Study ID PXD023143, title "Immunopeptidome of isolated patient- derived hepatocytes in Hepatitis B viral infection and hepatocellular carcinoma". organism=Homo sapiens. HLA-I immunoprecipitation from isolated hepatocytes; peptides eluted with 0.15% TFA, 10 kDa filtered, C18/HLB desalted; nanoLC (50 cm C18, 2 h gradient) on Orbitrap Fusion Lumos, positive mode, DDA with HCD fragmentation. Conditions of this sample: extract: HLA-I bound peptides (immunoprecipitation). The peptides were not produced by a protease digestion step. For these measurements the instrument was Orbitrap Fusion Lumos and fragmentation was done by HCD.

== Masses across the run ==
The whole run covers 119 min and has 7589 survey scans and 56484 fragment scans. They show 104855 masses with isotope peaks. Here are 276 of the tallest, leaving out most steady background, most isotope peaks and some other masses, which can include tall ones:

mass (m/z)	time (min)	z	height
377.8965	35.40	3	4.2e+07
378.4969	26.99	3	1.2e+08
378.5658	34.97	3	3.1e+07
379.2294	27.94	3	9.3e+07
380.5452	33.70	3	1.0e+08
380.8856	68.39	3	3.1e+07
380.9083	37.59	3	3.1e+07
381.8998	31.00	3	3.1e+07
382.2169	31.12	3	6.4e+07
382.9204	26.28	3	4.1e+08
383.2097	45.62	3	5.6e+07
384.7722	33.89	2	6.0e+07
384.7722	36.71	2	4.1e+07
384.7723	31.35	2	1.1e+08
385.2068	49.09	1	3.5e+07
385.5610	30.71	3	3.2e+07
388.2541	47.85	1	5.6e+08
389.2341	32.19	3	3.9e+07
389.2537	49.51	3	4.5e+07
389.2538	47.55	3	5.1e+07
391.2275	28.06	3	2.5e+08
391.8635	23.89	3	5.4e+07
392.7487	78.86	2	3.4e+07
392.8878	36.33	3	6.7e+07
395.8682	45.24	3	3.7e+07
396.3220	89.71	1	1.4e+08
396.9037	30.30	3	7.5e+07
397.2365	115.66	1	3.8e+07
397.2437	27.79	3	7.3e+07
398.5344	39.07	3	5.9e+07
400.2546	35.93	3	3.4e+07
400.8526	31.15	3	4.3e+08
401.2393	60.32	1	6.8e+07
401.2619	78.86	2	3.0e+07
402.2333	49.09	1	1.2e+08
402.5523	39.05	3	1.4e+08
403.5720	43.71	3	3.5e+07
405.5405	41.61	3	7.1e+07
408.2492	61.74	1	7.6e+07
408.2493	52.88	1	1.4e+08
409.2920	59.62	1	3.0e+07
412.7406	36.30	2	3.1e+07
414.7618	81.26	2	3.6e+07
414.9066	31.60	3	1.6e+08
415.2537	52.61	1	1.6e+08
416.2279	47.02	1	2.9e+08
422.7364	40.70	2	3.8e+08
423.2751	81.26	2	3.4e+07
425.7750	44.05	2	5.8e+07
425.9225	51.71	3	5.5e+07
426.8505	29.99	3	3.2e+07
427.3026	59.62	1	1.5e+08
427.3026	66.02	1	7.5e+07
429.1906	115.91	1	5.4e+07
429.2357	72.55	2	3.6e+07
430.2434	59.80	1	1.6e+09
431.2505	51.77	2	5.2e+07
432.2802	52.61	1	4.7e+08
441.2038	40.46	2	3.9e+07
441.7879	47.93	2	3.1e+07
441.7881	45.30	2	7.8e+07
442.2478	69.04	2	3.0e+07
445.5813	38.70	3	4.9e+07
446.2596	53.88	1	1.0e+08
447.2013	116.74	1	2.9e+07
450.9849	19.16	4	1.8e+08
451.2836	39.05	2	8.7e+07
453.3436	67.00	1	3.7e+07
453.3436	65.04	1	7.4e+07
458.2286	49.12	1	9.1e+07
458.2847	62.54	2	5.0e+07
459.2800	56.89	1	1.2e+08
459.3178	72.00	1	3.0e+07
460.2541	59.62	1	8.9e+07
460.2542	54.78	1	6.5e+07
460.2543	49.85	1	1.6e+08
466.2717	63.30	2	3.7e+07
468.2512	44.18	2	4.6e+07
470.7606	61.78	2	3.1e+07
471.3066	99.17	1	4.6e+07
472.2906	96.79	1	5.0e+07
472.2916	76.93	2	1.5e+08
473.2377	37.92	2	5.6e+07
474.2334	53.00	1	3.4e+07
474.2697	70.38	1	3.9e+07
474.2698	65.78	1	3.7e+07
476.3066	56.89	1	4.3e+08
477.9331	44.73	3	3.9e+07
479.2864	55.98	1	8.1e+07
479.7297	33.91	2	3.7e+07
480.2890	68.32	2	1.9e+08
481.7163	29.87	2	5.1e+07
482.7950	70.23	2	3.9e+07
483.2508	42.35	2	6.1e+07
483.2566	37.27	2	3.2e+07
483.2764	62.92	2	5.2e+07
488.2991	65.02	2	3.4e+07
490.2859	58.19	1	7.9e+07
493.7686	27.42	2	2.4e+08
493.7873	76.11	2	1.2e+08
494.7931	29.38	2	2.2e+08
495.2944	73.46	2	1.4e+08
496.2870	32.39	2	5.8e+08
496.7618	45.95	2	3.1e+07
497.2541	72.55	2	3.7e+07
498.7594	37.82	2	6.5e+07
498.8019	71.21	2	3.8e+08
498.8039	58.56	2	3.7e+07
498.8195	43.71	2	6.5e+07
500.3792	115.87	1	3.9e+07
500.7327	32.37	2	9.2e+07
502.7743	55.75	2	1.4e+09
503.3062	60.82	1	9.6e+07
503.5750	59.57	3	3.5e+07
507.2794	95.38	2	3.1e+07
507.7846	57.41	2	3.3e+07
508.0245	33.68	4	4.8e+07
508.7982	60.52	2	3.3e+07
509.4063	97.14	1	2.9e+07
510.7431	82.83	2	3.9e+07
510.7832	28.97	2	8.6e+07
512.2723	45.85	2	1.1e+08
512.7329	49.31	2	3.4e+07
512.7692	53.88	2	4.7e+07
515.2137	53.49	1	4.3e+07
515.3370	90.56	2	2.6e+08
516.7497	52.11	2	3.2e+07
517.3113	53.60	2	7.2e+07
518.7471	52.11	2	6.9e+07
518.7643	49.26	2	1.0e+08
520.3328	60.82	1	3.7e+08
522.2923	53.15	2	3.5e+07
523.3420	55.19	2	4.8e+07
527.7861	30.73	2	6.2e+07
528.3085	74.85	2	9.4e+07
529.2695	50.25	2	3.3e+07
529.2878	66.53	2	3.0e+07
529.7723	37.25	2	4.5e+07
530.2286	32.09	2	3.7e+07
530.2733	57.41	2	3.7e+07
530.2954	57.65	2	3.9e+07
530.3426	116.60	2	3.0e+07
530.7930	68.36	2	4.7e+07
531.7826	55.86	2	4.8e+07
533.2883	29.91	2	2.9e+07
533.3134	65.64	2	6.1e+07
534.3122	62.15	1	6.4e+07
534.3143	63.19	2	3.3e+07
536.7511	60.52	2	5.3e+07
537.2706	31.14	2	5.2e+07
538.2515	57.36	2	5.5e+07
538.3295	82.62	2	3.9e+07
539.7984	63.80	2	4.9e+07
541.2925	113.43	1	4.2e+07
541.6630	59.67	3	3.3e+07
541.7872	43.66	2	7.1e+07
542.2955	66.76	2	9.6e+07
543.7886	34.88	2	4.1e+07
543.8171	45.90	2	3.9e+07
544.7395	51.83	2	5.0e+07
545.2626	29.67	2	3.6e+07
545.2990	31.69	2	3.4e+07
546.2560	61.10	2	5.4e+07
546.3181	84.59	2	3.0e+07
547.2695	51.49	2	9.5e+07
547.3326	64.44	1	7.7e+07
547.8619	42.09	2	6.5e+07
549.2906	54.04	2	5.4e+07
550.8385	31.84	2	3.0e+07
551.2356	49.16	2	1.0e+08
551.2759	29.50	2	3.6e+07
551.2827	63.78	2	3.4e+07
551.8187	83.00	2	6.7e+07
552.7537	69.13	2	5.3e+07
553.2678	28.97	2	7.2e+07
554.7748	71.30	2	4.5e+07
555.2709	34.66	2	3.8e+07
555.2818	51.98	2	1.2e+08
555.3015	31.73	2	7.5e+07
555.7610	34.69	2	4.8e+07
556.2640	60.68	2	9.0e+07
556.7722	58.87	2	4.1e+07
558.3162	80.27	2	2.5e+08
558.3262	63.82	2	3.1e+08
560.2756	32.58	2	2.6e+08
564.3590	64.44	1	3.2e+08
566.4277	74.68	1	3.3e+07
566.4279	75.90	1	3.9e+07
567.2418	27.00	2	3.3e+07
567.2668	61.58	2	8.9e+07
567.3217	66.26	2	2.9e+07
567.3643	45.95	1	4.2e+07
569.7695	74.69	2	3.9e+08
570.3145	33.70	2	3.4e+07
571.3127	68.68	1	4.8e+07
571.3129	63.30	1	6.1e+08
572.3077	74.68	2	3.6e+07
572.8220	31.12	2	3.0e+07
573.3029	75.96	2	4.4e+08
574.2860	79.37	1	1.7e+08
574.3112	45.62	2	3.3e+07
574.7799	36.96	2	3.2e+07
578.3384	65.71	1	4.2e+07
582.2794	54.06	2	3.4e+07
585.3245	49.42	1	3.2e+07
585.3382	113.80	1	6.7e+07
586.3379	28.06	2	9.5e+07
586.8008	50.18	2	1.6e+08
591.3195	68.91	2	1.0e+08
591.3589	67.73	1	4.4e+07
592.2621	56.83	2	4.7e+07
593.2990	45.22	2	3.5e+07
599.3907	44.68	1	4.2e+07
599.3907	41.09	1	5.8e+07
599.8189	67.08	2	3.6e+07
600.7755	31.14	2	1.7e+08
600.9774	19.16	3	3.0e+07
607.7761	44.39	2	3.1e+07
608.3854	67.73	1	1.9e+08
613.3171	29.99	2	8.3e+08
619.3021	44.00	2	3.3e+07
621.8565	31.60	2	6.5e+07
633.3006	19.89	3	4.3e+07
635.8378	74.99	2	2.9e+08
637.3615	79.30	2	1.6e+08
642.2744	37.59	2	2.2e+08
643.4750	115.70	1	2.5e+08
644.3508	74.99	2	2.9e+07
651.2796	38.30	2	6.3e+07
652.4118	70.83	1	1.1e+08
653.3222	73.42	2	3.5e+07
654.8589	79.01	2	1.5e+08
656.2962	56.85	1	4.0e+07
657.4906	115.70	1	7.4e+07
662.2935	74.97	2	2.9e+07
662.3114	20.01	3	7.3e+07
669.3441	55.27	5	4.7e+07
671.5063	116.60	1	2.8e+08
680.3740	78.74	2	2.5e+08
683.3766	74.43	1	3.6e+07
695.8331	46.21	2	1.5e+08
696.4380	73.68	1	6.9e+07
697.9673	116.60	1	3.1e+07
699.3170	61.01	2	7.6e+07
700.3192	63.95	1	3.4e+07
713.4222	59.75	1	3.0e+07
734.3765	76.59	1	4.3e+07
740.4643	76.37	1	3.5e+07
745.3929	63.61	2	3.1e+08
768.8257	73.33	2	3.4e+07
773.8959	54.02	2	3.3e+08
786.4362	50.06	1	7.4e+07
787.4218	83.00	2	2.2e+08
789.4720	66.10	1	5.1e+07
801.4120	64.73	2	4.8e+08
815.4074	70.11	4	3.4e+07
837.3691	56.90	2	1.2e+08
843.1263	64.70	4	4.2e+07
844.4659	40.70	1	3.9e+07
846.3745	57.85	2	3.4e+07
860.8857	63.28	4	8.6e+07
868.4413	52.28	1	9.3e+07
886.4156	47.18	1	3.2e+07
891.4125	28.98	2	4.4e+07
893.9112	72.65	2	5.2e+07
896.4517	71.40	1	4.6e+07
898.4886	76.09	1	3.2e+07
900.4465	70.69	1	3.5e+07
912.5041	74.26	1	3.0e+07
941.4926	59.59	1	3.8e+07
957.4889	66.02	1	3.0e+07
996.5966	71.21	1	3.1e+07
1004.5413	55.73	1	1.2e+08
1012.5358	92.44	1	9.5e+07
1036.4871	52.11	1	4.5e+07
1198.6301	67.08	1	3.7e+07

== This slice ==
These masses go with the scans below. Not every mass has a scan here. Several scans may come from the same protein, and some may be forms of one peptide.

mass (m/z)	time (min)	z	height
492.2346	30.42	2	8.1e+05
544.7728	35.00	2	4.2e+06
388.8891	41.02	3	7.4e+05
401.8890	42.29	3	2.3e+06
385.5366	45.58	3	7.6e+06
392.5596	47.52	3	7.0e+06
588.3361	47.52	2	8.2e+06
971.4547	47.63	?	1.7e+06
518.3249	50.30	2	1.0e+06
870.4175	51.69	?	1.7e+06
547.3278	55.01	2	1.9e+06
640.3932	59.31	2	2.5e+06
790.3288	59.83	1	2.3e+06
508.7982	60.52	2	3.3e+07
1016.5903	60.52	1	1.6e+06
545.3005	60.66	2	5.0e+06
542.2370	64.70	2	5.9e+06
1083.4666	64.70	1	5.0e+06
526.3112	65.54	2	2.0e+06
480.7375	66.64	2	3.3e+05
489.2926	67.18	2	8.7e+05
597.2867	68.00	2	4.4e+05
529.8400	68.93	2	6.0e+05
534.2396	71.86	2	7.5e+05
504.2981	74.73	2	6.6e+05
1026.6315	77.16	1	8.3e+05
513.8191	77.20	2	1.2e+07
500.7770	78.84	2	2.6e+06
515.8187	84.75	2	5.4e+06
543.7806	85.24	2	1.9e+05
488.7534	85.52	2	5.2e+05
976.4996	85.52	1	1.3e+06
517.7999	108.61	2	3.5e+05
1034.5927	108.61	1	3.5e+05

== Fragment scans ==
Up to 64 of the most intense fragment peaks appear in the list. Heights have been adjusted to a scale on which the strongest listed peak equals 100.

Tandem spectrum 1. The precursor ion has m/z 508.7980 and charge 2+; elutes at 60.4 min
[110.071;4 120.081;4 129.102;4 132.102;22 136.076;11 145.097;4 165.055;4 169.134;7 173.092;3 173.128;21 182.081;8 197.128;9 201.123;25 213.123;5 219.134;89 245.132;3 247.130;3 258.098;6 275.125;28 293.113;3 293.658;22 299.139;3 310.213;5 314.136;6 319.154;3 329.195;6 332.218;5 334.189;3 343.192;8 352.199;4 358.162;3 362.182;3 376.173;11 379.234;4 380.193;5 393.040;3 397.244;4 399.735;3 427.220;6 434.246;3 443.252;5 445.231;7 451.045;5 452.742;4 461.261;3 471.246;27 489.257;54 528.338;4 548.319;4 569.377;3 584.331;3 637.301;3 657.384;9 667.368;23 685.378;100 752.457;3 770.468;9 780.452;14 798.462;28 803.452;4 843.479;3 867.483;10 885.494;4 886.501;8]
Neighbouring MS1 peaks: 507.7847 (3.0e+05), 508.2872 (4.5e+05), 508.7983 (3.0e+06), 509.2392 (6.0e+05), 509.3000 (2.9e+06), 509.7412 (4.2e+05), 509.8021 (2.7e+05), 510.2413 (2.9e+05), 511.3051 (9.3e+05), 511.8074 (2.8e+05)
Hits: {"HHTIPVISL": 0.99}
Protein: Alanine--glyoxylate aminotransferase (AGXT, P21549)
Identified fragments: 110.07 -> Imm-H, 132.10 -> y1, 169.13 -> internal PV-CO, 197.13 -> internal PV, 201.12 -> y2-H2O, 219.13 -> y2, 245.13 -> b4²⁺, 247.13 -> a2, 275.13 -> b2, 293.66 -> b5²⁺, 310.21 -> internal IPV, 332.22 -> y3, 334.19 -> b6-H2O²⁺, 343.19 -> b6²⁺, 352.20 -> internal HTI, 358.16 -> b3-H2O, 376.17 -> b3, 397.24 -> internal PVIS, 399.74 -> b7²⁺, 434.25 -> b8-H2O²⁺, 443.25 -> b8²⁺, 461.26 -> a4, 471.25 -> b4-H2O, 489.26 -> b4, 528.34 -> y5, 657.38 -> a6, 667.37 -> b6-H2O, 685.38 -> b6, 770.47 -> a7, 780.45 -> b7-H2O, 798.46 -> b7, 867.48 -> b8-H2O, 885.49 -> b8

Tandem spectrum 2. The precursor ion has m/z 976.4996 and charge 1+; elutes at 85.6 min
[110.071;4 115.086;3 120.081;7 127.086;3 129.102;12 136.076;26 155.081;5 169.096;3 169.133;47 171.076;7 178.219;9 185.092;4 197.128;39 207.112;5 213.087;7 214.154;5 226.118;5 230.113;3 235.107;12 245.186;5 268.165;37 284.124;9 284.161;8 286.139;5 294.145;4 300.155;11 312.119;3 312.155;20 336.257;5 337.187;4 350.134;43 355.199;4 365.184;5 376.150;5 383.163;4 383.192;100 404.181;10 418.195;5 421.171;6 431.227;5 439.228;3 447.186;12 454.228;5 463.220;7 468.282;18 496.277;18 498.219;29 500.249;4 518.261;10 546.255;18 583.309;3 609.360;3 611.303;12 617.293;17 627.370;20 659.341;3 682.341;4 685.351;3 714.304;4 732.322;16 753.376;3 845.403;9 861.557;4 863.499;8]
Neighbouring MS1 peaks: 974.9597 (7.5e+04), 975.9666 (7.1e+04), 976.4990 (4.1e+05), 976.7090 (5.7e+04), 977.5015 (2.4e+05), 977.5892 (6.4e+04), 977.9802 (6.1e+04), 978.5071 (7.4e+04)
Hits: {"YADPVADLL": 0.99}
Protein: Carboxy-terminal domain RNA polymerase II polypeptide A small phosphatase 1 (CTDSP1, Q9GZU7) (or a close relative)
Identified fragments: 136.08 -> Imm-Y, 207.11 -> a2, 235.11 -> b2, 245.19 -> y2, 268.17 -> internal PVA, 284.12 -> internal ADP, 286.14 -> internal VAD, 300.16 -> internal ADL, 312.16 -> internal DPV, 350.13 -> b3, 383.19 -> internal ADPV, 447.19 -> b4, 496.28 -> internal PVADL, 518.26 -> a5, 546.26 -> b5, 609.36 -> y6-H2O, 617.29 -> b6, 627.37 -> y6, 714.30 -> b7-H2O, 732.32 -> b7, 845.40 -> b8

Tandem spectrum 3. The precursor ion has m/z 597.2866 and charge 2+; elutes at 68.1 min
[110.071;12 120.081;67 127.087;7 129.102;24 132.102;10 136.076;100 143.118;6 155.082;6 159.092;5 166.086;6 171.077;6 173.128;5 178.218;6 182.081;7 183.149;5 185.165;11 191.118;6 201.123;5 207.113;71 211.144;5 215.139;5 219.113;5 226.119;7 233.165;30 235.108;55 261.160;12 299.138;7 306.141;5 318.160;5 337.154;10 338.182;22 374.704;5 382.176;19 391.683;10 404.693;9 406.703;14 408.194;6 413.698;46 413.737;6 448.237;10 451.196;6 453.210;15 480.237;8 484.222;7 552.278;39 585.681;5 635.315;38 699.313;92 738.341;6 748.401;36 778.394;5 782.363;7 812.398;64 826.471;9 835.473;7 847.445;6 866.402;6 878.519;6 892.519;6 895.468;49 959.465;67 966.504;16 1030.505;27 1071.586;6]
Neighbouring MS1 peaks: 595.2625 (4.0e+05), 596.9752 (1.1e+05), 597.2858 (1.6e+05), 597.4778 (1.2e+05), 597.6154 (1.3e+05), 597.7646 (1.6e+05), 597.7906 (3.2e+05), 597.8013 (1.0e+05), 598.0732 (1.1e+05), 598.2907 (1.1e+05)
Hits: {"YAFLM(+15.99)VDRY": 0.99}
Protein: Protein TASOR (TASOR, Q9UK61)
Identified fragments: 120.08 -> Imm-F, 136.08 -> Imm-Y, 182.08 -> y1, 191.12 -> internal AF-CO, 207.11 -> a2, 219.11 -> internal AF, 233.17 -> internal FL-CO, 235.11 -> b2, 261.16 -> internal FL, 338.18 -> y2, 374.70 -> y6-CH4SO²⁺, 382.18 -> b3, 406.70 -> y6²⁺, 408.19 -> internal FLM(+15.99), 448.24 -> y7-CH4SO²⁺, 453.21 -> y3, 480.24 -> y7²⁺, 552.28 -> y4, 635.32 -> y5-CH4SO, 699.31 -> y5, 748.40 -> y6-CH4SO, 812.40 -> y6, 895.47 -> y7-CH4SO, 959.47 -> y7, 966.50 -> y8-CH4SO, 1030.51 -> y8

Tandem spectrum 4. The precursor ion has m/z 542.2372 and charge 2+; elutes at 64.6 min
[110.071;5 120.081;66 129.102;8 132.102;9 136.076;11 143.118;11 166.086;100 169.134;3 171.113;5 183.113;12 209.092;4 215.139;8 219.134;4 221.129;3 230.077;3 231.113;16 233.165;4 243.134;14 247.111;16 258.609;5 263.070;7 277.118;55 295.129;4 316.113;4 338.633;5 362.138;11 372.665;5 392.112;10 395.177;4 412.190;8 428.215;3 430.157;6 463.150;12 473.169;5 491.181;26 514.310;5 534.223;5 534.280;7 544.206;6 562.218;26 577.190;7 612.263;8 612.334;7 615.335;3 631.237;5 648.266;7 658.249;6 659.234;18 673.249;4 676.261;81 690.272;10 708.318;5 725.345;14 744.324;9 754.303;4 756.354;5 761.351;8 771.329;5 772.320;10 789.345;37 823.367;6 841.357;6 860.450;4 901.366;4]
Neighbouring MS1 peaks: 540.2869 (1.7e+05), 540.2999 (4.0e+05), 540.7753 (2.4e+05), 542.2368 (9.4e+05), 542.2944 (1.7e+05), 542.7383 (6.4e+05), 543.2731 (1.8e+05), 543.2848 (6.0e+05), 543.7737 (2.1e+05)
Hits: {"VM(+15.99)DEANLEF": 0.99}
Protein: Solute carrier organic anion transporter family member 1B3 (SLCO1B3, Q9NPD5) (or a close relative)
Identified fragments: 120.08 -> Imm-F, 166.09 -> y1, 183.11 -> b2-CH4SO, 215.14 -> internal LE-CO, 243.13 -> internal LE, 247.11 -> b2, 263.07 -> internal M(+15.99)D, 277.12 -> y2-H2O, 295.13 -> y2, 316.11 -> internal DEA, 362.14 -> b3, 392.11 -> internal M(+15.99)DE, 428.22 -> internal EANL, 430.16 -> internal DEAN, 463.15 -> internal M(+15.99)DEA, 473.17 -> b4-H2O, 491.18 -> b4, 534.22 -> a5, 544.21 -> b5-H2O, 562.22 -> b5, 612.26 -> b6-CH4SO, 648.27 -> a6, 658.25 -> b6-H2O, 659.23 -> b6-NH3, 676.26 -> b6, 725.35 -> b7-CH4SO, 761.35 -> a7, 771.33 -> b7-H2O, 772.32 -> b7-NH3, 789.35 -> b7, 901.37 -> b8-NH3

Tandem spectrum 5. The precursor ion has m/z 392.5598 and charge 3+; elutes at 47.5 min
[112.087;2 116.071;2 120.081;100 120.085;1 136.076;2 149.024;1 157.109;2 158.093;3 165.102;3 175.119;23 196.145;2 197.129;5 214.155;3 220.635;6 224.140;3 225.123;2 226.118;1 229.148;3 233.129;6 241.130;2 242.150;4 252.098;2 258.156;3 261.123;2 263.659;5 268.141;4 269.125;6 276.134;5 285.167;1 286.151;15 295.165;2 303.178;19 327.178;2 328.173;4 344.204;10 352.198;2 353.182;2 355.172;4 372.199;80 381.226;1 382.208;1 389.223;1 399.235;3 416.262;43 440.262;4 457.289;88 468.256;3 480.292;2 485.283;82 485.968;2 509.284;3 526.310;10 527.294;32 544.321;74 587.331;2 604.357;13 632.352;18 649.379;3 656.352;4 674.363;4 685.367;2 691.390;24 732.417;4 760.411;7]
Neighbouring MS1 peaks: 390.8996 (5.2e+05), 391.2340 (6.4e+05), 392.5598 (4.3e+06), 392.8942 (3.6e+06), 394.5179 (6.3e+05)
Hits: {"RTNIFQIQR": 0.99}
Protein: E3 ubiquitin-protein ligase HUWE1 (HUWE1, Q7Z6Z7)
Identified fragments: 112.09 -> Imm-R-NH3, 120.08 -> Imm-F, 157.11 -> y1-H2O, 158.09 -> y1-NH3, 175.12 -> y1, 214.16 -> internal QI-CO, 241.13 -> b2-NH3, 242.15 -> internal QI, 258.16 -> b2, 276.13 -> internal FQ, 285.17 -> y2-H2O, 286.15 -> y2-NH3, 303.18 -> y2, 344.20 -> a3, 355.17 -> b3-NH3, 372.20 -> b3, 399.24 -> y3-NH3, 416.26 -> y3, 457.29 -> a4, 468.26 -> b4-NH3, 485.28 -> b4, 526.31 -> y4-H2O, 527.29 -> y4-NH3, 544.32 -> y4, 604.36 -> a5, 632.35 -> b5, 674.36 -> y5-NH3, 691.39 -> y5, 732.42 -> a6, 760.41 -> b6

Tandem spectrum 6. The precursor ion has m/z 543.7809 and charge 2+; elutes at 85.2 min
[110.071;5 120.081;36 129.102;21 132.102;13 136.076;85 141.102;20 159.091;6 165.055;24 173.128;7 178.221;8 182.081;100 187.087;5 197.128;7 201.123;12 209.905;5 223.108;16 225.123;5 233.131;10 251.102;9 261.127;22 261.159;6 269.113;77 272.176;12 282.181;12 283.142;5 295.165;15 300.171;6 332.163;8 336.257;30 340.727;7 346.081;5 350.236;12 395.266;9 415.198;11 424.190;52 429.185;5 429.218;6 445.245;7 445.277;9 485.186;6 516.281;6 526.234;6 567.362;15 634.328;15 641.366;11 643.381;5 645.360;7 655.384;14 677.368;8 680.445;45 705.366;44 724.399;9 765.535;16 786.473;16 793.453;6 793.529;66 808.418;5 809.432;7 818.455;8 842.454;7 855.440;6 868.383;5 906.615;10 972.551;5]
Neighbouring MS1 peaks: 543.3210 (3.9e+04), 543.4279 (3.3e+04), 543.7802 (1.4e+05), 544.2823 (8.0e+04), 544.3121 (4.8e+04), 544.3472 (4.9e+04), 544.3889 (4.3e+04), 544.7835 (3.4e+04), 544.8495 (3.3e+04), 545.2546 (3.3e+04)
Hits: {"M(+15.99)LYPLALSY": 0.99}
Protein: UDP-glucuronosyltransferase 1A4 (UGT1A4, P22310) (or a close relative)
Identified fragments: 136.08 -> Imm-Y, 173.13 -> internal LS-CO, 182.08 -> y1, 197.13 -> b2-CH4SO, 201.12 -> internal LS, 233.13 -> a2, 251.10 -> y2-H2O, 261.13 -> b2, 269.11 -> y2, 282.18 -> internal PLA, 395.27 -> internal PLAL, 424.19 -> b3, 445.25 -> internal YPLA, 634.33 -> b5, 641.37 -> b6-CH4SO, 645.36 -> y6-H2O, 677.37 -> a6, 705.37 -> b6, 808.42 -> y7-H2O, 818.46 -> b7

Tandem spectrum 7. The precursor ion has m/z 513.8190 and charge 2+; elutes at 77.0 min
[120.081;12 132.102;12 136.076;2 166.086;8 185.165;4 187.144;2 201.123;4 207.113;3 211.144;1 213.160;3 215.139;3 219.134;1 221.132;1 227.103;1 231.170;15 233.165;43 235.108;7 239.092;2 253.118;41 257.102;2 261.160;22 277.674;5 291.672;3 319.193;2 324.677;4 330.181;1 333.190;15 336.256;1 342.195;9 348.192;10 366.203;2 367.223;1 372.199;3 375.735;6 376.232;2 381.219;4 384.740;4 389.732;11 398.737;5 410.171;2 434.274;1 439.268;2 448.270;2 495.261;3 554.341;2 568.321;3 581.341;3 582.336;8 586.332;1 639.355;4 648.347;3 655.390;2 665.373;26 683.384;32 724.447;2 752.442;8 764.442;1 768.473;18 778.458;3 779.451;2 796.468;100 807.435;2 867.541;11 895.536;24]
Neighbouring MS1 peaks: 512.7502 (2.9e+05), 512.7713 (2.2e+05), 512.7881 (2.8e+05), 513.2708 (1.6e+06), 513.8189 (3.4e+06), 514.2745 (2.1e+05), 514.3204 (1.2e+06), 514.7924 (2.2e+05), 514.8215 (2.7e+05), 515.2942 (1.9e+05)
Hits: {"TRNPLTLVI": 0.99}
Protein: Alanine--glyoxylate aminotransferase (AGXT, P21549)
Identified fragments: 132.10 -> y1, 187.14 -> internal LT-CO, 211.14 -> internal PL, 213.16 -> y2-H2O, 215.14 -> internal LT, 231.17 -> y2, 291.67 -> b5²⁺, 333.19 -> b6-H2O²⁺, 342.20 -> b6²⁺, 372.20 -> b3, 389.73 -> b7-H2O²⁺, 398.74 -> b7²⁺, 439.27 -> b8-H2O²⁺, 448.27 -> b8²⁺, 554.34 -> a5, 582.34 -> b5, 655.39 -> a6, 665.37 -> b6-H2O, 683.38 -> b6, 768.47 -> a7, 778.46 -> b7-H2O, 796.47 -> b7, 867.54 -> a8, 895.54 -> b8

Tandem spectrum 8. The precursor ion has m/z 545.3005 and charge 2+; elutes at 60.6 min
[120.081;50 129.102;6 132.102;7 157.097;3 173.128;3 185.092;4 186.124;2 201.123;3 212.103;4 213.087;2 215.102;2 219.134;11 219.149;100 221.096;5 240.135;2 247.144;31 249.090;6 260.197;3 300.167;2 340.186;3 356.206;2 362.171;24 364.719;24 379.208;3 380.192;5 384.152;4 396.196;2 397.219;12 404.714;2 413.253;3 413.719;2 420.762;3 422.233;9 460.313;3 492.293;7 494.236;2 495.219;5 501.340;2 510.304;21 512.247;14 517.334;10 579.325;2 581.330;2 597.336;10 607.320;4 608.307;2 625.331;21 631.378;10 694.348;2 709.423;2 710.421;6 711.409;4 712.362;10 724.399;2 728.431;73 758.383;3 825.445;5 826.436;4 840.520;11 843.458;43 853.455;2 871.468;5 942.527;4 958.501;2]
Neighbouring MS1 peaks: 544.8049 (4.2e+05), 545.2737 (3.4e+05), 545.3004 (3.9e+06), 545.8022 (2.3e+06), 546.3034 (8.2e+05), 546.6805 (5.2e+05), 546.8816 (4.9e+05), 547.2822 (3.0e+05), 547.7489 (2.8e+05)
Hits: {"FVDPNGKISL": 0.99}
Protein: Golgi-specific brefeldin A-resistance guanine nucleotide exchange factor 1 (GBF1, Q92538)
Identified fragments: 120.08 -> Imm-F, 132.10 -> y1, 185.09 -> internal DP-CO, 186.12 -> internal GK, 201.12 -> y2-H2O, 212.10 -> internal PN, 213.09 -> internal DP, 215.10 -> internal VD, 219.13 -> y2, 219.15 -> a2, 247.14 -> b2, 300.17 -> internal NGK, 356.21 -> y7-NH3²⁺, 362.17 -> b3, 364.72 -> y7²⁺, 384.15 -> internal DPNG, 397.22 -> internal PNGK, 413.25 -> internal NGKI, 413.72 -> y8-NH3²⁺, 422.23 -> y8²⁺, 460.31 -> y4, 510.30 -> internal PNGKI, 517.33 -> y5, 597.34 -> internal PNGKIS, 631.38 -> y6, 710.42 -> y7-H2O, 711.41 -> y7-NH3, 728.43 -> y7, 758.38 -> b7, 825.45 -> y8-H2O, 826.44 -> y8-NH3, 843.46 -> y8, 853.46 -> b8-H2O, 871.47 -> b8, 942.53 -> y9, 958.50 -> b9

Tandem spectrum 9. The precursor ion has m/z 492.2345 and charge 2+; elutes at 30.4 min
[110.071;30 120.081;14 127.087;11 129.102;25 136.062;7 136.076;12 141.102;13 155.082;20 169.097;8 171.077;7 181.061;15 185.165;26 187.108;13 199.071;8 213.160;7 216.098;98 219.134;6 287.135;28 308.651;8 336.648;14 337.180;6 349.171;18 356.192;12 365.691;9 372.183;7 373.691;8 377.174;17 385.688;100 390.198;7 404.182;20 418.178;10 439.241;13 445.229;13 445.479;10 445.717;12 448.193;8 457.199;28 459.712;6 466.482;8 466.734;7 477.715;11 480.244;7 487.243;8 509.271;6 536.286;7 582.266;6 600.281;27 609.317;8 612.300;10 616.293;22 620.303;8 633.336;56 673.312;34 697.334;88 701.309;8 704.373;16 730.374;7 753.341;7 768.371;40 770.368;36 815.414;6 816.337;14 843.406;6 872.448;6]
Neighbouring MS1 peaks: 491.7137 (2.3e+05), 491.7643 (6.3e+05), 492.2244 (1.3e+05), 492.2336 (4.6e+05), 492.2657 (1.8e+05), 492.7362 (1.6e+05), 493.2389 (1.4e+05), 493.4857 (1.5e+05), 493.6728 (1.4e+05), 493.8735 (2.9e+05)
Hits: {"SQAPPM(+15.99)HSL": 0.99}
Protein: Cortactin-binding protein 2 (CTTNBP2, Q8WZ74)
Identified fragments: 110.07 -> Imm-H, 199.07 -> b2-NH3, 216.10 -> b2, 219.13 -> y2, 287.14 -> b3, 349.17 -> y6²⁺, 356.19 -> y3, 418.18 -> b8-NH3²⁺, 536.29 -> y5-CH4SO, 582.27 -> y5-H2O, 600.28 -> y5, 633.34 -> y6-CH4SO, 697.33 -> y6, 704.37 -> y7-CH4SO, 768.37 -> y7

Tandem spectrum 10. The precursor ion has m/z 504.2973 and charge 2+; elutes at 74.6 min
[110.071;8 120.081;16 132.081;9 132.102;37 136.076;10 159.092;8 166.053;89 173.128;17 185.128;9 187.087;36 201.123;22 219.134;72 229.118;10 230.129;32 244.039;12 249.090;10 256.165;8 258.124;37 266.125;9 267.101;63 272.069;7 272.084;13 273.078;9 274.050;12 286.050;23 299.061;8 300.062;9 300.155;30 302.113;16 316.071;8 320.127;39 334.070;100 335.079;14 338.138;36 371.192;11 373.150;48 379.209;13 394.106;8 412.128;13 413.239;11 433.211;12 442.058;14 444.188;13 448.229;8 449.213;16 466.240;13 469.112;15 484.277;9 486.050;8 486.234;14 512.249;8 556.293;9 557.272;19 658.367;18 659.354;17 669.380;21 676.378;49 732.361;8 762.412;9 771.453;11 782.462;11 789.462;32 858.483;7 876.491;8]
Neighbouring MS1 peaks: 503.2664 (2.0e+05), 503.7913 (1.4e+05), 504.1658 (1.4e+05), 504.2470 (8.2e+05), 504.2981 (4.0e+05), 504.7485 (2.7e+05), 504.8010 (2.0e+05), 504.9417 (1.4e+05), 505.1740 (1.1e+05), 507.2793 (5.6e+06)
Hits: {"QHLSPLLSL": 0.99}
Protein: Golgi-specific brefeldin A-resistance guanine nucleotide exchange factor 1 (GBF1, Q92538)
Identified fragments: 110.07 -> Imm-H, 132.10 -> y1, 201.12 -> y2-H2O, 219.13 -> y2, 266.13 -> b2, 379.21 -> b3, 448.23 -> b4-H2O, 449.21 -> b4-NH3, 466.24 -> b4, 658.37 -> b6-H2O, 659.35 -> b6-NH3, 676.38 -> b6, 771.45 -> b7-H2O, 789.46 -> b7, 858.48 -> b8-H2O, 876.49 -> b8
Apparently also in the isolation window: AWDIAIATM(+15.99) [z=2] - 166.05 -> y1, 258.12 -> b2, 267.10 -> y2, 338.14 -> y3, 373.15 -> b3, 486.23 -> b4, 557.27 -> b5

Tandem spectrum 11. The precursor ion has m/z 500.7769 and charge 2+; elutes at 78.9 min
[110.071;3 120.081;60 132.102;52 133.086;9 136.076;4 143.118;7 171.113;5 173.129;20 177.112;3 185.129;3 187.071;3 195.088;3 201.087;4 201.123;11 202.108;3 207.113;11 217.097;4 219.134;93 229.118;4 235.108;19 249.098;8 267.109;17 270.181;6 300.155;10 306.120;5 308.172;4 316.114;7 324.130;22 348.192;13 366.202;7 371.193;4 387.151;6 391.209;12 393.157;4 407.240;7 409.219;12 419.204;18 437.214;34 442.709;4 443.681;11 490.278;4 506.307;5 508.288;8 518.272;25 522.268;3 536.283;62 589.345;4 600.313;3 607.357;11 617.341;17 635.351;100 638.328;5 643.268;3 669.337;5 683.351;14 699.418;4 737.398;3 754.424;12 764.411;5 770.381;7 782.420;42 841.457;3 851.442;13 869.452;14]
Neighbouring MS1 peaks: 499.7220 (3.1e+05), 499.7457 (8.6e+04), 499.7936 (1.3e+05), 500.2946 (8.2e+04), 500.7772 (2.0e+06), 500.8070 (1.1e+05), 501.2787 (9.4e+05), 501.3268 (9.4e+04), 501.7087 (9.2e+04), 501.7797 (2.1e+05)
Hits: {"EHGIVVFSL": 0.99}
Protein: UDP-glucuronosyltransferase 1A4 (UGT1A4, P22310) (or a close relative)
Identified fragments: 110.07 -> Imm-H, 120.08 -> Imm-F, 132.10 -> y1, 143.12 -> internal GI-CO, 171.11 -> internal GI, 195.09 -> internal HG, 201.12 -> y2-H2O, 207.11 -> internal FS-CO, 217.10 -> internal FS-H2O, 219.13 -> y2, 235.11 -> internal FS, 249.10 -> b2-H2O, 267.11 -> b2, 270.18 -> internal GIV, 306.12 -> b3-H2O, 308.17 -> internal HGI, 324.13 -> b3, 348.19 -> y3-H2O, 366.20 -> y3, 407.24 -> internal HGIV, 409.22 -> a4, 419.20 -> b4-H2O, 437.21 -> b4, 508.29 -> a5, 518.27 -> b5-H2O, 536.28 -> b5, 607.36 -> a6, 617.34 -> b6-H2O, 635.35 -> b6, 754.42 -> a7, 764.41 -> b7-H2O, 782.42 -> b7, 841.46 -> a8, 851.44 -> b8-H2O, 869.45 -> b8

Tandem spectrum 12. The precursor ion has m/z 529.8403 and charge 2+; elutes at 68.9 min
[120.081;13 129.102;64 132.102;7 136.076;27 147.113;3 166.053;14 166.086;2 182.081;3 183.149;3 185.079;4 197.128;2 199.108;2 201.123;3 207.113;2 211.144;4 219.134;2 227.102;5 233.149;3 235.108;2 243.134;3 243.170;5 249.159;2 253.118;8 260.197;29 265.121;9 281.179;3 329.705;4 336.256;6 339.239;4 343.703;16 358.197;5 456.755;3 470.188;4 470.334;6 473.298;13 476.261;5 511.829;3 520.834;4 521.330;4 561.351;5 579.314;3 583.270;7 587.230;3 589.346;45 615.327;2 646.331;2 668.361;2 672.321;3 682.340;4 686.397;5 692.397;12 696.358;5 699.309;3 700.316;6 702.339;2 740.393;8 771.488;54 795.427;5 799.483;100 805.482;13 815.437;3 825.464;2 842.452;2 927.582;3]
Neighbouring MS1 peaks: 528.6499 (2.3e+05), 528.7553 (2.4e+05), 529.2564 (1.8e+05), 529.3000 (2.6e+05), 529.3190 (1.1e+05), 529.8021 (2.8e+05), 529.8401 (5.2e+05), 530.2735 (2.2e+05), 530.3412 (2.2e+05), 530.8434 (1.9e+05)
Hits: {"TRAFLPIKL": 0.95}
Protein: Protein TASOR (TASOR, Q9UK61)
Identified fragments: 120.08 -> Imm-F, 132.10 -> y1, 183.15 -> internal LP-CO, 211.14 -> internal LP, 243.17 -> y2-NH3, 260.20 -> y2, 339.24 -> internal PIK, 343.70 -> b6²⁺, 470.33 -> y4, 476.26 -> b4, 520.83 -> prec-H2O²⁺, 521.33 -> prec-NH3²⁺, 561.35 -> a5, 589.35 -> b5, 686.40 -> b6, 771.49 -> a7, 799.48 -> b7, 927.58 -> b8

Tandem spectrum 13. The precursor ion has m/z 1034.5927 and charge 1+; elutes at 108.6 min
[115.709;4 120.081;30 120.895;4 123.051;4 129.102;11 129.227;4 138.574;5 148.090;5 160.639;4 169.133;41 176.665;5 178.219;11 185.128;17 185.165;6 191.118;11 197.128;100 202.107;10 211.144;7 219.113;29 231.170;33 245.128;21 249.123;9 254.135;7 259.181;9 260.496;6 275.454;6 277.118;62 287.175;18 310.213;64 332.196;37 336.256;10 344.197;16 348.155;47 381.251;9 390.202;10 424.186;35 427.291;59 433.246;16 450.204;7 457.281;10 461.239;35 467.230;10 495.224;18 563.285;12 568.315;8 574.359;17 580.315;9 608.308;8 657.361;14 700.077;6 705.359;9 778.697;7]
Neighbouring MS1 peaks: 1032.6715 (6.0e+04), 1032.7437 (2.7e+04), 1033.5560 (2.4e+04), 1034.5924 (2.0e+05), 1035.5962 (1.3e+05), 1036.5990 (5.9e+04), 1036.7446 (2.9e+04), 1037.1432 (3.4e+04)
Hits: {"IAFEFPVLV": 0.99}
Protein: CDK5 and ABL1 enzyme substrate 1 (CABLES1, Q8TDN4)
Identified fragments: 120.08 -> Imm-F, 185.13 -> b2, 231.17 -> y2, 310.21 -> internal PVL, 332.20 -> b3, 344.20 -> internal FPV, 348.16 -> internal AFE, 424.19 -> internal FEF, 427.29 -> y4, 433.25 -> a4, 457.28 -> internal FPVL, 461.24 -> b4, 495.22 -> internal AFEF, 574.36 -> y5, 580.32 -> a5, 608.31 -> b5, 705.36 -> b6

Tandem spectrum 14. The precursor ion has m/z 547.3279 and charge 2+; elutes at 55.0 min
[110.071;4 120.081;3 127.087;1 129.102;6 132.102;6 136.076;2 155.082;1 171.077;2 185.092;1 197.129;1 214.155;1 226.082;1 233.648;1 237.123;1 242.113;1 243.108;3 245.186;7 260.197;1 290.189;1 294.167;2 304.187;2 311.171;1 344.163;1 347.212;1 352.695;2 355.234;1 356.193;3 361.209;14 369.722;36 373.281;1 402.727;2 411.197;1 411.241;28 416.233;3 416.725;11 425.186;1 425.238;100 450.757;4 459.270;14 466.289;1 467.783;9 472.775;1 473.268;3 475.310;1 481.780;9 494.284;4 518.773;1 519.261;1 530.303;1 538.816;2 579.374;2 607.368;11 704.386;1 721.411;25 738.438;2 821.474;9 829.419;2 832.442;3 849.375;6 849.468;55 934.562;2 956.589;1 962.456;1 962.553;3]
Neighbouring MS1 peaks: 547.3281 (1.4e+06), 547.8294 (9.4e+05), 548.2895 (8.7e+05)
Hits: {"HRTVLNQIL": 0.99}
Protein: E3 ubiquitin-protein ligase HUWE1 (HUWE1, Q7Z6Z7)
Identified fragments: 110.07 -> Imm-H, 132.10 -> y1, 243.11 -> internal NQ, 245.19 -> y2, 294.17 -> b2, 304.19 -> b5²⁺, 352.70 -> b6-NH3²⁺, 355.23 -> y3-H2O, 356.19 -> internal LNQ, 361.21 -> b6²⁺, 416.23 -> b7-H2O²⁺, 416.73 -> b7-NH3²⁺, 425.24 -> b7²⁺, 466.29 -> a4, 472.78 -> b8-H2O²⁺, 473.27 -> b8-NH3²⁺, 481.78 -> b8²⁺, 494.28 -> b4, 538.82 -> prec-NH3²⁺, 579.37 -> a5, 607.37 -> b5, 704.39 -> b6-NH3, 721.41 -> b6, 821.47 -> a7, 832.44 -> b7-NH3, 849.47 -> b7, 934.56 -> a8, 956.59 -> y8, 962.55 -> b8

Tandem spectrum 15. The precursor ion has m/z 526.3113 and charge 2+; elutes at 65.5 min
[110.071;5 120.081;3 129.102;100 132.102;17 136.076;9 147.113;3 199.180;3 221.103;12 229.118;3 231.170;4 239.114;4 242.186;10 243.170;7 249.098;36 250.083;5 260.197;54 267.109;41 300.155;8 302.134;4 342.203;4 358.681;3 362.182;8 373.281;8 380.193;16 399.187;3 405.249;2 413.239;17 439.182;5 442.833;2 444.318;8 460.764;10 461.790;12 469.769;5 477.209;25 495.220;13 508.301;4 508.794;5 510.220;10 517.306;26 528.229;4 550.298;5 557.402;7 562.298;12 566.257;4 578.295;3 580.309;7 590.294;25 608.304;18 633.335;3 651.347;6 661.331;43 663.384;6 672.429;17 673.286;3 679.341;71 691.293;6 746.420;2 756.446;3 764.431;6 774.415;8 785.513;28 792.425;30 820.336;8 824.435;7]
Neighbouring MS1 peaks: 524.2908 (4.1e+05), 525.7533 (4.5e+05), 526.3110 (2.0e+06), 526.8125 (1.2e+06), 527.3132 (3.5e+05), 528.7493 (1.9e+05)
Hits: {"EHLDIAIKL": 0.99}
Protein: Regulator of microtubule dynamics protein 2 (RMDN2, Q96LZ7)
Identified fragments: 110.07 -> Imm-H, 132.10 -> y1, 229.12 -> internal LD, 239.11 -> a2, 242.19 -> y2-H2O, 243.17 -> y2-NH3, 249.10 -> b2-H2O, 260.20 -> y2, 267.11 -> b2, 300.16 -> internal DIA, 342.20 -> internal LDI, 362.18 -> b3-H2O, 373.28 -> y3, 380.19 -> b3, 413.24 -> internal LDIA, 444.32 -> y4, 460.76 -> b8²⁺, 461.79 -> y8²⁺, 477.21 -> b4-H2O, 495.22 -> b4, 517.31 -> prec-H2O²⁺, 557.40 -> y5, 580.31 -> a5, 590.29 -> b5-H2O, 608.30 -> b5, 651.35 -> a6, 661.33 -> b6-H2O, 672.43 -> y6, 679.34 -> b6, 764.43 -> a7, 774.42 -> b7-H2O, 785.51 -> y7, 792.43 -> b7

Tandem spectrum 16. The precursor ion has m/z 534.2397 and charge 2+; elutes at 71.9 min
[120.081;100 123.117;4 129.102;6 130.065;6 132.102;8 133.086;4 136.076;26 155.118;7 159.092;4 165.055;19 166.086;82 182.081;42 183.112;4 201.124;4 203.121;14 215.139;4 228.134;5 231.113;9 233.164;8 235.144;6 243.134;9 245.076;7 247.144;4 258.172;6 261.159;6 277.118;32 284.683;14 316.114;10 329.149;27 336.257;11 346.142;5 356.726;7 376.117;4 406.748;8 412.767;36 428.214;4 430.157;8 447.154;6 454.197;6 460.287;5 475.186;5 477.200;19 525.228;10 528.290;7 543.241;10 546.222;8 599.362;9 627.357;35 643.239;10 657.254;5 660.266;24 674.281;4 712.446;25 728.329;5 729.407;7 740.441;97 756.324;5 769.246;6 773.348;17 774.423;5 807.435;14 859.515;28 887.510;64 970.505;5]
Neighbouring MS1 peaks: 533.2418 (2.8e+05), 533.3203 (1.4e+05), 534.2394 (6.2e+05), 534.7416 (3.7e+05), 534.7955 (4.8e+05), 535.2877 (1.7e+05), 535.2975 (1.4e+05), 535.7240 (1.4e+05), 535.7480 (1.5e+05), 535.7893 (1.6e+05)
Relative to scan 4, the neutral mass is about 16.00 Da lighter. Shared peaks include that scan's y1. Moved by the same mass: that scan's b2 to 231.11, b3 to 346.14, b4 to 475.19, b5 to 546.22, b6 to 660.27.
Hits: {"VMDEANLEF": 0.99}
Protein: Solute carrier organic anion transporter family member 1B3 (SLCO1B3, Q9NPD5) (or a close relative)
Identified fragments: 120.08 -> Imm-F, 166.09 -> y1, 203.12 -> a2, 231.11 -> b2, 277.12 -> y2-H2O, 316.11 -> internal DEA, 346.14 -> b3, 376.12 -> internal MDE, 428.21 -> internal EANL, 430.16 -> internal DEAN, 447.15 -> internal MDEA, 475.19 -> b4, 525.23 -> prec-H2O²⁺, 546.22 -> b5, 643.24 -> b6-NH3, 660.27 -> b6, 756.32 -> b7-NH3, 773.35 -> b7

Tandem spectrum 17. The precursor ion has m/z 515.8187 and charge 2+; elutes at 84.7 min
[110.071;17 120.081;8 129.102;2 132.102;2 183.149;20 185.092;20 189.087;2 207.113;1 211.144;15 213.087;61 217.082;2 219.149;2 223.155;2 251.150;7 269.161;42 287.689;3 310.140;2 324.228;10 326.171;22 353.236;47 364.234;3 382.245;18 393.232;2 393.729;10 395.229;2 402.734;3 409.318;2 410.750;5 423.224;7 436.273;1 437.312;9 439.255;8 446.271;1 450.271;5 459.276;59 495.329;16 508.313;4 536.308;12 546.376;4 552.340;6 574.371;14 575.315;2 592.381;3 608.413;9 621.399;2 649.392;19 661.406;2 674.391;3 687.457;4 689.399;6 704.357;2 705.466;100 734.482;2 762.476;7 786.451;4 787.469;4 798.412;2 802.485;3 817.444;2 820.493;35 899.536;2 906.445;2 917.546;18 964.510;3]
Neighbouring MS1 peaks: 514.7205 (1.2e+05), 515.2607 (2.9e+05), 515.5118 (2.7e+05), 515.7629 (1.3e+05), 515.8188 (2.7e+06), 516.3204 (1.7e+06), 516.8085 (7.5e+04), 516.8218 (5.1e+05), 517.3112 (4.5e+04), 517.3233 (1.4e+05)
Hits: {"LPDPIIIHL": 0.99}
Protein: Intermembrane lipid transfer protein VPS13B (VPS13B, Q7Z7G8)
Identified fragments: 110.07 -> Imm-H, 132.10 -> y1, 183.15 -> a2, 185.09 -> internal PD-CO, 211.14 -> b2, 213.09 -> internal PD, 251.15 -> y2-H2O, 269.16 -> y2, 310.14 -> internal PDP, 324.23 -> internal PII, 326.17 -> b3, 353.24 -> y6²⁺, 364.23 -> y3-H2O, 382.25 -> y3, 395.23 -> a4, 410.75 -> y7²⁺, 423.22 -> b4, 437.31 -> internal PIII, 439.26 -> internal DPII, 450.27 -> b8²⁺, 459.28 -> y8²⁺, 495.33 -> y4, 508.31 -> a5, 536.31 -> b5, 574.37 -> internal PIIIH, 608.41 -> y5, 621.40 -> a6, 649.39 -> b6, 705.47 -> y6, 734.48 -> a7, 762.48 -> b7, 802.49 -> y7-H2O, 820.49 -> y7, 899.54 -> b8, 917.55 -> y8

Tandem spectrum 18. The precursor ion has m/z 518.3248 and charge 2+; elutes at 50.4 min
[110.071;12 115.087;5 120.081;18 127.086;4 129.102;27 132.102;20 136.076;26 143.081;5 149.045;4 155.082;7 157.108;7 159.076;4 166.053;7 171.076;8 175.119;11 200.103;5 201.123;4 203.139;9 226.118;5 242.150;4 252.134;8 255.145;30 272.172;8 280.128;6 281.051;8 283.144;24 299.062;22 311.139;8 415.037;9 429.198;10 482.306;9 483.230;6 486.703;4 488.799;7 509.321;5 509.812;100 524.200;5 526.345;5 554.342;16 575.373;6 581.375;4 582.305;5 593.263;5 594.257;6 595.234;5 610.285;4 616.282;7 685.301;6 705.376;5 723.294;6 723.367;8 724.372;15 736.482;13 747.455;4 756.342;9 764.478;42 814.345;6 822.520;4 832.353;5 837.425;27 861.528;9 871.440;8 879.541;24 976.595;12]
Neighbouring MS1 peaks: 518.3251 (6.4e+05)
Hits: {"RGLQVPLPR": 0.99}
Protein: UDP-glucuronosyltransferase 1A4 (UGT1A4, P22310)
Identified fragments: 157.11 -> y1-H2O, 175.12 -> y1, 255.15 -> y2-NH3, 272.17 -> y2, 482.31 -> y4, 509.32 -> prec-H2O²⁺, 509.81 -> prec-NH3²⁺, 526.35 -> a5, 554.34 -> b5, 581.38 -> y5, 736.48 -> a7, 747.46 -> b7-NH3, 764.48 -> b7, 822.52 -> y7, 861.53 -> b8, 879.54 -> y8

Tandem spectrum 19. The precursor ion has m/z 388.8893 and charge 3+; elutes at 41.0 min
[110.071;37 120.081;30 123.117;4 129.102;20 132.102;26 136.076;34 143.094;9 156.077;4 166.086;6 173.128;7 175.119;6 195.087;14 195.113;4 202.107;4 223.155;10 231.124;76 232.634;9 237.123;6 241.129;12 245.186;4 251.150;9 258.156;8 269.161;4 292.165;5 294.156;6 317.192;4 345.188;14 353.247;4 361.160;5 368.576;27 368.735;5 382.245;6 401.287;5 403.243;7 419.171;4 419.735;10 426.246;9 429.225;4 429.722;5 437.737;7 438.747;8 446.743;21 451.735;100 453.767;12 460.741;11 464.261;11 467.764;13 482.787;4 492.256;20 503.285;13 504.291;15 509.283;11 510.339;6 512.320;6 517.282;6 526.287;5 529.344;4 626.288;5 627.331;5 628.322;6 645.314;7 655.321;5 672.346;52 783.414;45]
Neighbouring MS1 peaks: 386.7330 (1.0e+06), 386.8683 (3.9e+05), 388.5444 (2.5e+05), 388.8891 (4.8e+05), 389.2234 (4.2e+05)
Hits: {"TRSFYKHIL": 0.99}
Protein: E3 ubiquitin-protein ligase HUWE1 (HUWE1, Q7Z6Z7) (or a close relative)
Identified fragments: 110.07 -> Imm-H, 120.08 -> Imm-F, 132.10 -> y1, 136.08 -> Imm-Y, 223.16 -> internal HI-CO, 241.13 -> b2-NH3, 245.19 -> y2, 251.15 -> internal HI, 258.16 -> b2, 292.17 -> internal YK, 317.19 -> a3, 345.19 -> b3, 382.25 -> y3, 429.23 -> internal YKH, 451.74 -> b7-H2O²⁺, 460.74 -> b7²⁺, 464.26 -> a4, 492.26 -> b4, 510.34 -> y4, 517.28 -> b8²⁺, 655.32 -> b5, 783.41 -> b6

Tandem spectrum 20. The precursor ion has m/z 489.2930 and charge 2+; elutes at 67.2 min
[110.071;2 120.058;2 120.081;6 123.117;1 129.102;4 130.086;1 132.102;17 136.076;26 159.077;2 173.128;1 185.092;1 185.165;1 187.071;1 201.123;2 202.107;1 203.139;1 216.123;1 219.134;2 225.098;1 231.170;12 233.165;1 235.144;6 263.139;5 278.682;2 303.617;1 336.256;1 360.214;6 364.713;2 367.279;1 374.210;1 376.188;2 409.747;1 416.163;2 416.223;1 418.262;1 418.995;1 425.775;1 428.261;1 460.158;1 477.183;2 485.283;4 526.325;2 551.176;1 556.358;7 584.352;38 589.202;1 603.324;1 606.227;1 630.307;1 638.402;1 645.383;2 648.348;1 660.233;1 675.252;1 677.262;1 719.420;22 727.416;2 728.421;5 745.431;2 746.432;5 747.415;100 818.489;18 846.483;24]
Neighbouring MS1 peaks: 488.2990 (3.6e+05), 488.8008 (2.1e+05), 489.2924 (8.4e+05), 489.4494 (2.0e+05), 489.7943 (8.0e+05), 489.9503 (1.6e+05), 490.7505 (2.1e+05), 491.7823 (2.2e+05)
Hits: {"SRALGVYVL": 0.99}
Protein: HEAT repeat-containing protein 6 (HEATR6, Q6AI08)
Identified fragments: 132.10 -> y1, 136.08 -> Imm-Y, 231.17 -> y2, 235.14 -> internal VY-CO, 263.14 -> internal VY, 374.21 -> b7²⁺, 428.26 -> b4, 485.28 -> b5, 556.36 -> a6, 584.35 -> b6, 719.42 -> a7, 747.42 -> b7, 818.49 -> a8, 846.48 -> b8

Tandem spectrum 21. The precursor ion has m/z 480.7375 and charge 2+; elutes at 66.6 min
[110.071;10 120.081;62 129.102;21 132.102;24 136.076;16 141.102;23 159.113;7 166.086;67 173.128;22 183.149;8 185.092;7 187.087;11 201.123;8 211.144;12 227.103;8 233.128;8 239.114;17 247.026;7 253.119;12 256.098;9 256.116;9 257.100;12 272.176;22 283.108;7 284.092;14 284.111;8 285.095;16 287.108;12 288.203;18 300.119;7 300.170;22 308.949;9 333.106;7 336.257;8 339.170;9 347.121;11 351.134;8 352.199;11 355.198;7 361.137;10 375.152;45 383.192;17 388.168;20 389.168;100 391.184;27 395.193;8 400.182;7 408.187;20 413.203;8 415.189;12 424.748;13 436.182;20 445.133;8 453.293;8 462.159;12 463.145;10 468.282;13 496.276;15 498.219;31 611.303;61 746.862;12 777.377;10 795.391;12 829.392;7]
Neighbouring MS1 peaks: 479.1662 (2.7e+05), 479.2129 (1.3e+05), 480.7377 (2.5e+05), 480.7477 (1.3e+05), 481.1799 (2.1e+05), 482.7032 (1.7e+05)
Hits: {"LPEGVDPSF": 0.99}
Protein: E3 ubiquitin-protein ligase HUWE1 (HUWE1, Q7Z6Z7)
Identified fragments: 120.08 -> Imm-F, 166.09 -> y1, 183.15 -> a2, 211.14 -> b2, 253.12 -> y2, 300.12 -> internal DPS, 383.19 -> internal PEGV, 468.28 -> a5, 496.28 -> b5, 498.22 -> internal PEGVD, 611.30 -> b6, 777.38 -> b8-H2O, 795.39 -> b8

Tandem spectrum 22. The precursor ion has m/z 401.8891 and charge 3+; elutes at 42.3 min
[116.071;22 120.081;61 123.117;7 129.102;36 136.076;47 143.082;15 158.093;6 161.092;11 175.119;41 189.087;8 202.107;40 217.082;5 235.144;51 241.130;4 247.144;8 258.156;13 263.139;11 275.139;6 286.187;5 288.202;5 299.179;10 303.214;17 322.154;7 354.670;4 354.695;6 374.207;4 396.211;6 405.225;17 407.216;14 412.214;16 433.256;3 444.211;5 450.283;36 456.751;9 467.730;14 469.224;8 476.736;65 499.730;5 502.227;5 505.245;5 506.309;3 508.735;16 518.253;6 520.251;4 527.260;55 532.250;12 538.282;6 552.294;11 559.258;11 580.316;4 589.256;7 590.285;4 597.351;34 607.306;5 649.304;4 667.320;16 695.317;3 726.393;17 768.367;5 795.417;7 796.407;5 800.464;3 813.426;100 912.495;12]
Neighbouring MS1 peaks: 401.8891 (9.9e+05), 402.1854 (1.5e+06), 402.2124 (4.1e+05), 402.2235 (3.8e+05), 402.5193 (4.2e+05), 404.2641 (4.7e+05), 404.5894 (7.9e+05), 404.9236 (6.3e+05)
Hits: {"KYVSEFFKR": 0.99}
Protein: Protein TASOR (TASOR, Q9UK61)
Identified fragments: 120.08 -> Imm-F, 136.08 -> Imm-Y, 158.09 -> y1-NH3, 175.12 -> y1, 189.09 -> internal SE-CO, 217.08 -> internal SE, 235.14 -> internal YV-CO, 263.14 -> internal YV, 275.14 -> b2-NH3, 286.19 -> y2-NH3, 299.18 -> y4²⁺, 303.21 -> y2, 354.70 -> y5-H2O²⁺, 374.21 -> b3-NH3, 396.21 -> prec-NH3³⁺, 407.22 -> y6²⁺, 433.26 -> y3-NH3, 450.28 -> y3, 456.75 -> y7²⁺, 538.28 -> y8²⁺, 590.29 -> b5-NH3, 597.35 -> y4, 607.31 -> b5, 726.39 -> y5, 795.42 -> y6-H2O, 813.43 -> y6, 912.50 -> y7

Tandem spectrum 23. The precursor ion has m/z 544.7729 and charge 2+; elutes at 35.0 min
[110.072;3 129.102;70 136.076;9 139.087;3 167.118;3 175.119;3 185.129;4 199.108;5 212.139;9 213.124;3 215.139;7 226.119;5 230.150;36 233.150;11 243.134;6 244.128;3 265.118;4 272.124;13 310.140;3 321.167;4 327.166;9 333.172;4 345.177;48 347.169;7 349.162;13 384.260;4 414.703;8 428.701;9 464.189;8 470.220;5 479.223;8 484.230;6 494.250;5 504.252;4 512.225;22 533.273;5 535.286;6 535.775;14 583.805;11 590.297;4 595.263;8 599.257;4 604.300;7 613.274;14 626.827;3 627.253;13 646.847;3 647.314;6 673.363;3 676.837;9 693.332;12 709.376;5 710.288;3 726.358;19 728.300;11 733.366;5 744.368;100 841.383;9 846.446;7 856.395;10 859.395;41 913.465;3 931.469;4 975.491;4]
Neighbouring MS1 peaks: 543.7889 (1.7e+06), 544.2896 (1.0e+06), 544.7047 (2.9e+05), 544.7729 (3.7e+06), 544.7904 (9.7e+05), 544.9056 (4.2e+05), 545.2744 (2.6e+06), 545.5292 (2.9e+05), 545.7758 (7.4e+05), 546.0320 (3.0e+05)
Hits: {"TKDPGGHYTL": 0.99}
Protein: Alanine--glyoxylate aminotransferase (AGXT, P21549)
Identified fragments: 110.07 -> Imm-H, 136.08 -> Imm-Y, 212.14 -> b2-H2O, 213.12 -> b2-NH3, 215.14 -> y2-H2O, 230.15 -> b2, 233.15 -> y2, 244.13 -> internal KD, 265.12 -> internal YT, 327.17 -> b3-H2O, 345.18 -> b3, 347.17 -> b7²⁺, 349.16 -> internal PGGH, 428.70 -> b8²⁺, 470.22 -> b9-H2O²⁺, 479.22 -> b9²⁺, 494.25 -> y9²⁺, 512.23 -> internal PGGHY, 533.27 -> y4, 590.30 -> y5, 613.27 -> internal PGGHYT, 647.31 -> y6, 693.33 -> b7, 726.36 -> y7-H2O, 744.37 -> y7, 841.38 -> y8-H2O, 856.40 -> b8, 859.40 -> y8

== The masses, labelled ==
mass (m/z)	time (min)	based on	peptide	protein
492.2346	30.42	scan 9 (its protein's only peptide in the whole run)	SQAPPM(+15.99)HSL	CTTNBP2 (rests on one peptide)
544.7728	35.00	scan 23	TKDPGGHYTL	AGXT
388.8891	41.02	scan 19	TRSFYKHIL	HUWE1 (or a close relative)
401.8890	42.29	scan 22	KYVSEFFKR	TASOR
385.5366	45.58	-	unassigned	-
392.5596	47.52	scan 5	RTNIFQIQR	HUWE1
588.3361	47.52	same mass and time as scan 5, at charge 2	RTNIFQIQR	HUWE1
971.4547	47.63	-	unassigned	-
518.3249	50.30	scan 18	RGLQVPLPR	UGT1A4
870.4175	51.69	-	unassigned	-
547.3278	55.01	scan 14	HRTVLNQIL	HUWE1
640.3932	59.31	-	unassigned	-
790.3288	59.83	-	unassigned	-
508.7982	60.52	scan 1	HHTIPVISL	AGXT
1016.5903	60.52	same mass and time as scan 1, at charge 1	HHTIPVISL	AGXT
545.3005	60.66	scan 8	FVDPNGKISL	GBF1
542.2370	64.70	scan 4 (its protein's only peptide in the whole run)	VM(+15.99)DEANLEF	SLCO1B3 (or a close relative) (rests on one peptide)
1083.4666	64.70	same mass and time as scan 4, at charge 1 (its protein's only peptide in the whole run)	VM(+15.99)DEANLEF	SLCO1B3 (or a close relative) (rests on one peptide)
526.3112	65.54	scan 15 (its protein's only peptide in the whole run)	EHLDIAIKL	RMDN2 (rests on one peptide)
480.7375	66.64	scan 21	LPEGVDPSF	HUWE1
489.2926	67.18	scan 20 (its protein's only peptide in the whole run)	SRALGVYVL	HEATR6 (rests on one peptide)
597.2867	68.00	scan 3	YAFLM(+15.99)VDRY	TASOR
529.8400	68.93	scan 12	TRAFLPIKL	TASOR
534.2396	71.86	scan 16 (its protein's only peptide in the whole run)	VMDEANLEF	SLCO1B3 (or a close relative) (rests on one peptide)
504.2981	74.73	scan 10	QHLSPLLSL	GBF1
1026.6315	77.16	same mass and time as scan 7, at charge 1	TRNPLTLVI	AGXT
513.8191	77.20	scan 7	TRNPLTLVI	AGXT
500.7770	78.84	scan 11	EHGIVVFSL	UGT1A4 (or a close relative)
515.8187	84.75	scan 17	LPDPIIIHL	VPS13B
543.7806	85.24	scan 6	M(+15.99)LYPLALSY	UGT1A4 (or a close relative)
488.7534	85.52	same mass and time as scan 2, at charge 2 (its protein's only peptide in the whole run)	YADPVADLL	CTDSP1 (or a close relative) (rests on one peptide)
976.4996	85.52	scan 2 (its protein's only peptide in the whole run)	YADPVADLL	CTDSP1 (or a close relative) (rests on one peptide)
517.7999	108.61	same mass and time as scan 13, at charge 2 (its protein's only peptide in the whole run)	IAFEFPVLV	CABLES1 (rests on one peptide)
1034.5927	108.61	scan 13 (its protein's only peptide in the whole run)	IAFEFPVLV	CABLES1 (rests on one peptide)

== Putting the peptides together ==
- Scans 1, 7 and 23: 3 peptides of Alanine--glyoxylate aminotransferase (AGXT, P21549). These scans cover residues 70-78, 127-136 and 261-269 of its 392 residues.
- Scans 3, 12 and 22: 3 peptides of Protein TASOR (TASOR, Q9UK61). These scans cover residues 181-189, 379-387 and 556-564 of its 1670 residues.
- Scans 5, 14, 19 and 21: 4 peptides of E3 ubiquitin-protein ligase HUWE1 (HUWE1, Q7Z6Z7). These scans cover residues 2964-2972, 3297-3305, 3962-3970 and 4129-4137 of its 4374 residues. 1 of the peptides could also come from a close relative.
- Scans 6, 11 and 18: 3 peptides of UDP-glucuronosyltransferase 1A4 (UGT1A4, P22310). These scans cover residues 3-11, 214-222 and 300-308 of its 534 residues. 2 of the peptides could also come from a close relative.
- Scans 8 and 10: 2 peptides of Golgi-specific brefeldin A-resistance guanine nucleotide exchange factor 1 (GBF1, Q92538). These scans cover residues 1054-1063 and 1630-1638 of its 1860 residues.